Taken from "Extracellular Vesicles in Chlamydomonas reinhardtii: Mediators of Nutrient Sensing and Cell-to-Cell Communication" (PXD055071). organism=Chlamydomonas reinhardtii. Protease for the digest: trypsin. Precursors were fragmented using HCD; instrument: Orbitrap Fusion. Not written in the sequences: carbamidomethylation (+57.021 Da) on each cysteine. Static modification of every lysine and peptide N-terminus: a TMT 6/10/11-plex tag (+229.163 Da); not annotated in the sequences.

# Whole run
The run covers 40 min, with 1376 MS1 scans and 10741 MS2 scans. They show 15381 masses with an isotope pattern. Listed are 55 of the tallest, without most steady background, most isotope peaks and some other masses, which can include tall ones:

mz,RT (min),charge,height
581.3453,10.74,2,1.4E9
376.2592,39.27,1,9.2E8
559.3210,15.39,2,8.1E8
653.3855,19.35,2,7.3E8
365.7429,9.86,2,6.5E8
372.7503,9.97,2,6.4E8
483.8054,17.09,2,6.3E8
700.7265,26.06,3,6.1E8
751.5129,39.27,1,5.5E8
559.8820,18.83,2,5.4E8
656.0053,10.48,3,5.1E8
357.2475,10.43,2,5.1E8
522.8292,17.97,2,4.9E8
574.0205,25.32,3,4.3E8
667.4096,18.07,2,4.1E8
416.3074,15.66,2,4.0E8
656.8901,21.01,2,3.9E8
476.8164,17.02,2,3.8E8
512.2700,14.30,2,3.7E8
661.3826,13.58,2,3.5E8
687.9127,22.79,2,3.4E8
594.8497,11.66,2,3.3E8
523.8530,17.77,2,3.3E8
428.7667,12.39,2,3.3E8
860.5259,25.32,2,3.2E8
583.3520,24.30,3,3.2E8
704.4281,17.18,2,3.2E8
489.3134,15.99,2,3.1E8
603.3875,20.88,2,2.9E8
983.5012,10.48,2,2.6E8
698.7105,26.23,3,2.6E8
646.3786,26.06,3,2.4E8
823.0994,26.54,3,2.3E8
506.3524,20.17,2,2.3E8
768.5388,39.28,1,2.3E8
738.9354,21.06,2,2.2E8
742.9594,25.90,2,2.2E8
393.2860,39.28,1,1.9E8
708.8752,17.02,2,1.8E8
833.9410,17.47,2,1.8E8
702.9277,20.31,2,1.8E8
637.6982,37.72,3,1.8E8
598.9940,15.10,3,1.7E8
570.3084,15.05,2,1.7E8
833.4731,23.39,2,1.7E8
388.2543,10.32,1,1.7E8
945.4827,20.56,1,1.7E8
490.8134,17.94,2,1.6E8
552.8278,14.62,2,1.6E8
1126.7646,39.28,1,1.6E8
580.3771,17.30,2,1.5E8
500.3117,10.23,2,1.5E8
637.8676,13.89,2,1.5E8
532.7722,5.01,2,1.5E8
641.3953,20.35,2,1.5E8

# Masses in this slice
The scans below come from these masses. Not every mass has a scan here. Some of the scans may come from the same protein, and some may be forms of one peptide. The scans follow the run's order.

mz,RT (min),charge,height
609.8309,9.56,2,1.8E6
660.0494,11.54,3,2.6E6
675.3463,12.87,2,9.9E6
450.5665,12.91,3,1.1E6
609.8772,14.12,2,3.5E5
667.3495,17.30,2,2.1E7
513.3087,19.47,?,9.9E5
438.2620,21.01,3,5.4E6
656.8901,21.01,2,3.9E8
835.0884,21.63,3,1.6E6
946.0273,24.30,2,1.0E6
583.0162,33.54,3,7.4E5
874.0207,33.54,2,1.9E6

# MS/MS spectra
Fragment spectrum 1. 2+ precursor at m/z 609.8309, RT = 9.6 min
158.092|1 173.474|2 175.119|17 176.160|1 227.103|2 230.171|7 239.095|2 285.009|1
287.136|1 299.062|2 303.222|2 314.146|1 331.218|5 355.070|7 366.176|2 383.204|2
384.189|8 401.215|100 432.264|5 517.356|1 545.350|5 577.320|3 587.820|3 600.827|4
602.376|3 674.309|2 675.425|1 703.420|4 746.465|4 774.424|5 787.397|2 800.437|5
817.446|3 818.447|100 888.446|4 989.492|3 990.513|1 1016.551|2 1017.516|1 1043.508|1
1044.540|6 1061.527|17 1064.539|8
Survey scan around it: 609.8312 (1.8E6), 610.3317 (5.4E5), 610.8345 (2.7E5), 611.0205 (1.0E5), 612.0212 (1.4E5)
Peptide: TTLGTDPER
Assignment confidence: confident
From: FAS1 domain-containing protein (CHLRE_09g394200v5, A0A2K3DDA0)
Peak labels:
  818.447 b6
  401.215 y3
  175.119 y1
  384.189 y3-NH3
  230.171 whole tag
  1044.540 b8
  432.264 b2
  545.350 b3
  331.218 b1
  800.437 b6-H2O
  888.446 y8
  600.827 precursor-H2O++
  703.420 b5
  602.376 b4
  227.103 PE internal
  383.204 y3-H2O
  674.309 y6
  787.397 y7
  303.222 a1
  1016.551 a8
  517.356 a3
  158.092 y1-NH3
  287.136 y2-NH3
  675.425 a5

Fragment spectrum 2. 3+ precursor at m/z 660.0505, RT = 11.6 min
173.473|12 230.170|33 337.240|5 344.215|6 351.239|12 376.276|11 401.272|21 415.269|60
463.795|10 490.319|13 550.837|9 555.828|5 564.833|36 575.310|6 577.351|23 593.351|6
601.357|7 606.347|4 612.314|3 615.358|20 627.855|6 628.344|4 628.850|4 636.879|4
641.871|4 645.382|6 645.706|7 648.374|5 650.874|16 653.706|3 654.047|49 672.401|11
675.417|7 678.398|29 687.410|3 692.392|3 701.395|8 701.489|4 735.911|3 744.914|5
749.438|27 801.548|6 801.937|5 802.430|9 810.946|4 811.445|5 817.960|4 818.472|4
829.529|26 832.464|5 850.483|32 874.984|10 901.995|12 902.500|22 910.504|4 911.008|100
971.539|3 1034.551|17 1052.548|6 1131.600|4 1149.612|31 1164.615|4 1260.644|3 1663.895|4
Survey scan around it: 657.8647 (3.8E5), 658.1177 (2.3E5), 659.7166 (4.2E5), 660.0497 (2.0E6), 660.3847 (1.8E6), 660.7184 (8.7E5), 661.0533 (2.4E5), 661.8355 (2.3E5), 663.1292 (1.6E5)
Peptide: NKQPW(+15.99)TATSNK
Assignment confidence: probable
From: FAS1 domain-containing protein (CHLRE_09g394200v5, A0A2K3DDA0)
Peak labels:
  415.269 b3++
  654.047 precursor-H2O+++
  564.833 b5++
  230.170 whole tag
  850.483 y6
  1149.612 y8
  678.398 y4
  749.438 y5
  829.529 b3
  577.351 y3
  615.358 b6++
  1034.551 y7-H2O
  650.874 b7++
  490.319 y2
  351.239 b2++
  376.276 y1
  463.795 b4++
  701.395 b8++
  344.215 b1
  575.310 y8++
  555.828 b5-H2O++
  744.914 b9++
  801.937 b10++
  817.960 y10++
  641.871 b7-H2O++
  606.347 b6-H2O++
  1131.600 y8-H2O
  692.392 b8-H2O++
  735.911 b9-H2O++
  1260.644 y9-NH3

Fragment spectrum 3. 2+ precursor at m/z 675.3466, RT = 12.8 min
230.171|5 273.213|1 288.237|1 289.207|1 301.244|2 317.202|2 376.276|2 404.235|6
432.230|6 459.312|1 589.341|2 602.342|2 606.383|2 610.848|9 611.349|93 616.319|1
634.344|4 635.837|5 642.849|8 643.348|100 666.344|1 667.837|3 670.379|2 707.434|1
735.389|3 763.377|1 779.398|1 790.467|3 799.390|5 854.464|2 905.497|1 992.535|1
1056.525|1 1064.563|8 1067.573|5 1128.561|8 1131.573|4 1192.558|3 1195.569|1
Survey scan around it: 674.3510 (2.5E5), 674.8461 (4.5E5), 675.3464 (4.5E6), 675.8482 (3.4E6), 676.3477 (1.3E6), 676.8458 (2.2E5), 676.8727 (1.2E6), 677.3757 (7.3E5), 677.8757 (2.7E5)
Peptide: SDM(+15.99)TFM(+15.99)K
Assignment confidence: probable
From: FAS1 domain-containing protein (CHLRE_09g394200v5, A0A2K3DDA0)
Peak labels:
  643.348 precursor-CH4SO++
  404.235 a2
  432.230 b2
  230.171 whole tag
  854.464 y5-CH4SO
  670.379 y3
  376.276 y1
  606.383 y3-CH4SO
  317.202 b1
  666.344 precursor-H2O++
  459.312 y2-CH4SO
  289.207 a1
  707.434 y4-CH4SO
  763.377 b5-CH4SO

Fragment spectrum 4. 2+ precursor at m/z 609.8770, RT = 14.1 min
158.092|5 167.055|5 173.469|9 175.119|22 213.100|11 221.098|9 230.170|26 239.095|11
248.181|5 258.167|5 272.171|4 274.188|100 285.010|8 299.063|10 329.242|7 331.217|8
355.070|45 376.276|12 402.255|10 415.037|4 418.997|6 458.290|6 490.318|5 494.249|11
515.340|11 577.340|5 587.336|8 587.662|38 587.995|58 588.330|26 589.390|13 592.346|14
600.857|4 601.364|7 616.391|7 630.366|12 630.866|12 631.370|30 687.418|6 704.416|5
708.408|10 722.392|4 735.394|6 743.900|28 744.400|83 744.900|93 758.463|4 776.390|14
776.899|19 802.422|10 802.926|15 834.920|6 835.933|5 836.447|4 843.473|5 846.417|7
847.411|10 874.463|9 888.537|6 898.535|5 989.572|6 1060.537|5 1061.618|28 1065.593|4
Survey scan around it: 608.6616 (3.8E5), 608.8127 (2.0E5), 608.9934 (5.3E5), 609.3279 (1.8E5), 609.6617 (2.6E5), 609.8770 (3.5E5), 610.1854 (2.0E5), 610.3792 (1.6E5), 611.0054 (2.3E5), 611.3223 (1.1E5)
Peptide: TAIDNVK
Assignment confidence: confident
From: FAS1 domain-containing protein (CHLRE_09g394200v5, A0A2K3DDA0)
Peak labels:
  230.170 whole tag
  589.390 y3
  630.366 b4
  376.276 y1
  515.340 b3
  402.255 b2
  331.217 b1
  601.364 precursor-NH3++
  888.537 y6
  704.416 y4
  843.473 b6

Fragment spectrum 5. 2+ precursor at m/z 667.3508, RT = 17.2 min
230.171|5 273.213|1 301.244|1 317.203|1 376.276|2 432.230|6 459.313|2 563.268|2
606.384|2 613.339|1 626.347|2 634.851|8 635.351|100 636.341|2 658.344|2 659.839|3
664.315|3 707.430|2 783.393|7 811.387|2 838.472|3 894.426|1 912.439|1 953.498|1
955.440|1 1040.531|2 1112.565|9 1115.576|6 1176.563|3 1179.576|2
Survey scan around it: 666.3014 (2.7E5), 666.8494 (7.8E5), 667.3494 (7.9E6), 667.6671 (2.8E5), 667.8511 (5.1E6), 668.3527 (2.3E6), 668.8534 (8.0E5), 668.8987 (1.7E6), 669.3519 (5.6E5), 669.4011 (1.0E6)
Relative to scan 3, the neutral mass is about 15.99 Da lighter. Shared peaks include that scan's b1, b2 and y1.
Peptide: SDMTFM(+15.99)K
Assignment confidence: probable
From: FAS1 domain-containing protein (CHLRE_09g394200v5, A0A2K3DDA0)
Peak labels:
  635.351 precursor-CH4SO++
  783.393 a5
  432.230 b2
  230.171 whole tag
  838.472 y5-CH4SO
  664.315 b4
  563.268 b3
  811.387 b5
  376.276 y1
  459.313 y2-CH4SO
  707.430 y4-CH4SO
  606.384 y3-CH4SO
  658.344 precursor-H2O++
  317.203 b1
  953.498 y6-CH4SO
  894.426 b6-CH4SO

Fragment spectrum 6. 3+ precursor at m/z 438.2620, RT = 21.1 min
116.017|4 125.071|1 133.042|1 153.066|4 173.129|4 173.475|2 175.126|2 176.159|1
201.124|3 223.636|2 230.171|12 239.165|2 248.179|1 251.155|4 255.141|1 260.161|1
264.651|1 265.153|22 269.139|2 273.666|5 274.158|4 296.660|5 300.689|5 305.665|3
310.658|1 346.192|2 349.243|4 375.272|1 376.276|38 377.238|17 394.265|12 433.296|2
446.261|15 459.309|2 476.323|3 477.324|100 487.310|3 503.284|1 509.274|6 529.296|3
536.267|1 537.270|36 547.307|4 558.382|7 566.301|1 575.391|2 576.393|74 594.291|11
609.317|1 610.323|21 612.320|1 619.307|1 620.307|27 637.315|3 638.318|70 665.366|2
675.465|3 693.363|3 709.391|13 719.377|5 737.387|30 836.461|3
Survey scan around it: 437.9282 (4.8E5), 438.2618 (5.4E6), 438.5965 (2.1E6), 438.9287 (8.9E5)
Peptide: FCTVVTK
Assignment confidence: confident
From: FAS1 domain-containing protein (CHLRE_09g394200v5, A0A2K3DDA0)
Peak labels:
  477.324 y2
  576.393 y3
  638.318 b3
  376.276 y1
  537.270 b2
  737.387 b4
  620.307 b3-H2O
  610.323 a3
  377.238 b1
  709.391 a4
  230.171 whole tag
  558.382 y3-H2O
  509.274 a2
  719.377 b4-H2O
  349.243 a1
  173.129 TV-CO internal
  675.465 y4
  201.124 TV internal
  836.461 b5
  459.309 y2-H2O
  239.165 y2++
  133.042 imm C(cam)

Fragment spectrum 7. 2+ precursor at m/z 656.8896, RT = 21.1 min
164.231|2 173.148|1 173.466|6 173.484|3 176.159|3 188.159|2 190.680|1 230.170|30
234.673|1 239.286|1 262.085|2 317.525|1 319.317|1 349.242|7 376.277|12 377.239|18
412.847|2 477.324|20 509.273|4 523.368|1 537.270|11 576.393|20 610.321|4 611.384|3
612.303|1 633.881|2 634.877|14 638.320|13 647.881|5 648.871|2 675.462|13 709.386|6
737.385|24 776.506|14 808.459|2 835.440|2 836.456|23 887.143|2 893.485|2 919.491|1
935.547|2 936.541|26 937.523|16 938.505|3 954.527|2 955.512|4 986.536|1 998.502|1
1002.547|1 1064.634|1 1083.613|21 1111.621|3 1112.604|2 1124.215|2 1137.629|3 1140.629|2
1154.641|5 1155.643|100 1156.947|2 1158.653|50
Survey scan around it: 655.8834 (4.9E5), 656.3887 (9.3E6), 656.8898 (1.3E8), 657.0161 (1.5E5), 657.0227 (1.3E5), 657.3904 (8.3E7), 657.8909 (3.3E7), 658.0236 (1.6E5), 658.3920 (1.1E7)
Same neutral mass as scan 6, at another charge and at about the same time. Recurring here: scan 6's b2, b3, b4, b5, y1, y2, y3 and y4.
Peptide: FCTVVTK
Assignment confidence: confident
From: FAS1 domain-containing protein (CHLRE_09g394200v5, A0A2K3DDA0)
Peak labels:
  230.170 whole tag
  936.541 y6
  737.385 b4
  836.456 b5
  477.324 y2
  576.393 y3
  377.239 b1
  776.506 y5
  675.462 y4
  638.320 b3
  376.277 y1
  537.270 b2
  349.242 a1
  647.881 precursor-H2O++
  610.321 a3
  509.273 a2
  808.459 a5
  262.085 CT internal
  919.491 b6-H2O

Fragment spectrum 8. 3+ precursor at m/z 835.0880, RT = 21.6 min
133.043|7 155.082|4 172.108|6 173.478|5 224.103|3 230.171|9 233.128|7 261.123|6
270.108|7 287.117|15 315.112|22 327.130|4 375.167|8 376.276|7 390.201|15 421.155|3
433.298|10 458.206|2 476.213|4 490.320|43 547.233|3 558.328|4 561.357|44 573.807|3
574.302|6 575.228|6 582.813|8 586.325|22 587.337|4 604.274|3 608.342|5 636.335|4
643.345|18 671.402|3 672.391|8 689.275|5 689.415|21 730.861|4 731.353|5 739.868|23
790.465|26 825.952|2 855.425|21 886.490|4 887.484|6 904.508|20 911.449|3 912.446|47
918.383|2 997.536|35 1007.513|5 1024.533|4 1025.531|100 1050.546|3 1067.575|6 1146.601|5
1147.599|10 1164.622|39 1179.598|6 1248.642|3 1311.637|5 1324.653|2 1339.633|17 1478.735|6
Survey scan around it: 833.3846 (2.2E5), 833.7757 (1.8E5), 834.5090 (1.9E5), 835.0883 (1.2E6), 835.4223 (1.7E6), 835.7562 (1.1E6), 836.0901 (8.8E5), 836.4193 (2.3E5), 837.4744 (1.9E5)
Peptide: CPVGPDGLPGCPYNTQAGGK
Assignment confidence: confident
From: FAS1 domain-containing protein (CHLRE_09g394200v5, A0A2K3DDA0)
Peak labels:
  1025.531 b8
  912.446 b7
  561.357 y4
  490.320 y3
  1164.622 y9
  997.536 a8
  790.465 y6
  739.868 y12++
  315.112 PGC internal
  586.325 b3
  689.415 y5
  855.425 b6
  904.508 y7
  643.345 b4
  1339.633 b11
  390.201 b1
  433.298 y2
  1147.599 y9-NH3
  230.171 whole tag
  375.167 PYN internal
  582.813 y9++
  672.391 y5-NH3
  133.043 imm C(cam)
  233.128 PY-CO internal
  376.276 y1
  270.108 GPD internal
  887.484 y7-NH3
  261.123 PY internal
  1478.735 y12
  1067.575 y8
  575.228 PGCPY internal
  574.302 y9-NH3++
  1179.598 b10
  1311.637 a11
  689.275 PGCPYN internal
  1007.513 b8-H2O
  731.353 y12-NH3++
  327.130 GPDG internal
  155.082 GP internal
  558.328 a3
  886.490 y7-H2O
  730.861 y12-H2O++
  476.213 PYNT internal
  573.807 y9-H2O++
  604.274 PYNTQ internal
  1050.546 y8-NH3
  421.155 CPY internal
  1324.653 y10

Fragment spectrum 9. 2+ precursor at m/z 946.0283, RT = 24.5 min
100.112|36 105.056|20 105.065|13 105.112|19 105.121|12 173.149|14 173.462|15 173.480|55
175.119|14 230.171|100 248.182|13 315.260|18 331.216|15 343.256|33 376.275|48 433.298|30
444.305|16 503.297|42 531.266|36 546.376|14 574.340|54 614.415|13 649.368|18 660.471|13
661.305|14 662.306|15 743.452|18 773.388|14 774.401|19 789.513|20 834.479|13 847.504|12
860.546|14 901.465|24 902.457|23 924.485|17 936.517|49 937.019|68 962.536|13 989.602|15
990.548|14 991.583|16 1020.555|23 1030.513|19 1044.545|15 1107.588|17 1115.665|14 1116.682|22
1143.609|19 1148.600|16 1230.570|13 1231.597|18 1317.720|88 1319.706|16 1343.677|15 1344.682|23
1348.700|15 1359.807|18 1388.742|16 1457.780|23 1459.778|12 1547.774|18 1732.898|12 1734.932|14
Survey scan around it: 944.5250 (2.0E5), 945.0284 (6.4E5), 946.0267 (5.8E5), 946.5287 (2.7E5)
Peptide: ITVAEADDVVGTDK
Assignment confidence: confident
From: FAS1 domain-containing protein (CHLRE_09g394200v5, A0A2K3DDA0)
Peak labels:
  230.171 whole tag
  937.019 precursor-H2O++
  574.340 y3-H2O
  376.275 y1
  343.256 b1
  1143.609 b9
  649.368 y4
  315.260 a1
  743.452 b5
  1148.600 y9
  444.305 b2
  1348.700 y11
  1044.545 b8
  614.415 b4
  962.536 y7
  847.504 y6

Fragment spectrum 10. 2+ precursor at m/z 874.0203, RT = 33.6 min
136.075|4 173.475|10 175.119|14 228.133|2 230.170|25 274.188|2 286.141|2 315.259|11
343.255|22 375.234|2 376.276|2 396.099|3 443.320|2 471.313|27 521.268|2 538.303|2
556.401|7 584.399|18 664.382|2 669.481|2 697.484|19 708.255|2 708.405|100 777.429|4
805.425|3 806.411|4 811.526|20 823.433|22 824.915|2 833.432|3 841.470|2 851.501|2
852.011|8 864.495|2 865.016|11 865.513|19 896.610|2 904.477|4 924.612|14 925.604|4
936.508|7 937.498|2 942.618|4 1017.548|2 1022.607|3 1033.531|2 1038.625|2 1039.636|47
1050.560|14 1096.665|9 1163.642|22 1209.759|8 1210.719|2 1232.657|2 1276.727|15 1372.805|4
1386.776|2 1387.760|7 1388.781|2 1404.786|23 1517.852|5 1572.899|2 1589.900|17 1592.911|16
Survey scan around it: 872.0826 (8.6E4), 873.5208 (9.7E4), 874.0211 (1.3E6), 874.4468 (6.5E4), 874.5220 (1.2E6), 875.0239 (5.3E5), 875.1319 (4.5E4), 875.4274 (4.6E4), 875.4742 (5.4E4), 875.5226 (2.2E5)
Peptide: IQILNLN(+0.98)GLYTVR
Assignment confidence: confident
From: a variant or close relative of FAS1 domain-containing protein (CHLRE_09g394200v5, A0A2K3DDA0)
Peak labels:
  708.405 y6
  1039.636 b7
  471.313 b2
  230.170 whole tag
  1404.786 y12
  823.433 y7
  343.255 b1
  1163.642 y10
  811.526 b5
  697.484 b4
  865.513 precursor-NH3++
  584.399 b3
  1276.727 y11
  175.119 y1
  924.612 b6
  1050.560 y9
  315.259 a1
  865.016 precursor-H2O++
  1096.665 b8
  1387.760 y12-NH3
  556.401 a3
  936.508 y8
  1372.805 b10
  806.411 y7-NH3
  136.075 imm Y
  805.425 y7-H2O
  1022.607 b7-NH3
  521.268 y4-NH3
  1386.776 y12-H2O
  375.234 y3
  228.133 LN internal
  896.610 a6
  443.320 a2
  286.141 LN(+0.98)G internal
  1033.531 y9-NH3
  538.303 y4
  274.188 y2

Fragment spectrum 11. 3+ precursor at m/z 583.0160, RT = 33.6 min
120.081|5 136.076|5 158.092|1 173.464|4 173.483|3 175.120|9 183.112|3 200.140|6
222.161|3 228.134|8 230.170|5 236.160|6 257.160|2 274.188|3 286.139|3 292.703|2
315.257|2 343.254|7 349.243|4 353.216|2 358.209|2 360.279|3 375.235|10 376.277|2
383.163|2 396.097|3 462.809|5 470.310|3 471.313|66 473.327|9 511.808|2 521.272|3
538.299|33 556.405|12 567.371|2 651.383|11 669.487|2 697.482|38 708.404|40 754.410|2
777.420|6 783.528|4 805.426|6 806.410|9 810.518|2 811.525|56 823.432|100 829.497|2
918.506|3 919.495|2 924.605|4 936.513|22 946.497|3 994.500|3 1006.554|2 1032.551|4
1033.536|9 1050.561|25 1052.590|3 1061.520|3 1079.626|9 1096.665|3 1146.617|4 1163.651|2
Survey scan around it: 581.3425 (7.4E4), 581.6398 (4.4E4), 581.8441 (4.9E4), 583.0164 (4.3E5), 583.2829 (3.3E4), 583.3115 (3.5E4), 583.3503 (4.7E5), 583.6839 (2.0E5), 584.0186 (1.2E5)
Same neutral mass as scan 10, in a different charge state and at about the same time. Shared peaks include that scan's y2, y3, y4, y6, y7, y8, y9 and y10.
Peptide: IQILNLN(+0.98)GLYTVR
Assignment confidence: confident
From: a variant or close relative of FAS1 domain-containing protein (CHLRE_09g394200v5, A0A2K3DDA0)
Peak labels:
  823.432 y7
  471.313 b2
  811.525 b5
  708.404 y6
  697.482 b4
  538.299 y4
  1050.561 y9
  936.513 y8
  556.405 a3
  651.383 y5
  375.235 y3
  1033.536 y9-NH3
  175.120 y1
  806.410 y7-NH3
  1079.626 b8-NH3
  228.134 LN internal
  343.254 b1
  805.426 y7-H2O
  200.140 LN-CO internal
  136.076 imm Y
  230.170 whole tag
  1146.617 y10-NH3
  924.605 b6
  1032.551 y9-H2O
  783.528 a5
  521.272 y4-NH3
  918.506 y8-H2O
  274.188 y2
  286.139 LN(+0.98)G internal
  1096.665 b8
  315.257 a1
  1163.651 y10
  669.487 a4
  567.371 b3-NH3
  358.209 y3-NH3
  257.160 y2-NH3
  919.495 y8-NH3
  158.092 y1-NH3

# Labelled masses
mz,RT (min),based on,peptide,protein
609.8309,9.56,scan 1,TTLGTDPER,FAS1 domain-containing protein (A0A2K3DDA0)
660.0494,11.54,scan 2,NKQPW(+15.99)TATSNK,FAS1 domain-containing protein (A0A2K3DDA0)
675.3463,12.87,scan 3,SDM(+15.99)TFM(+15.99)K,FAS1 domain-containing protein (A0A2K3DDA0)
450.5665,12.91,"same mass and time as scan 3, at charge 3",SDM(+15.99)TFM(+15.99)K,FAS1 domain-containing protein (A0A2K3DDA0)
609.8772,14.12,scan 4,TAIDNVK,FAS1 domain-containing protein (A0A2K3DDA0)
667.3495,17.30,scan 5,SDMTFM(+15.99)K,FAS1 domain-containing protein (A0A2K3DDA0)
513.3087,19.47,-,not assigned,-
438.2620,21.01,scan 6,FCTVVTK,FAS1 domain-containing protein (A0A2K3DDA0)
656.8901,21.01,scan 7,FCTVVTK,FAS1 domain-containing protein (A0A2K3DDA0)
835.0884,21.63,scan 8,CPVGPDGLPGCPYNTQAGGK,FAS1 domain-containing protein (A0A2K3DDA0)
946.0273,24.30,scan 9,ITVAEADDVVGTDK,FAS1 domain-containing protein (A0A2K3DDA0)
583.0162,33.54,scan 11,IQILNLN(+0.98)GLYTVR,a variant or close relative of FAS1 domain-containing protein (A0A2K3DDA0)
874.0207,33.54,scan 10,IQILNLN(+0.98)GLYTVR,a variant or close relative of FAS1 domain-containing protein (A0A2K3DDA0)

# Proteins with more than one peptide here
- Scans 1, 2, 3, 4, 5, 6, 7, 8, 9, 10 and 11: 8 peptides of FAS1 domain-containing protein (CHLRE_09g394200v5, A0A2K3DDA0) or of its close relatives.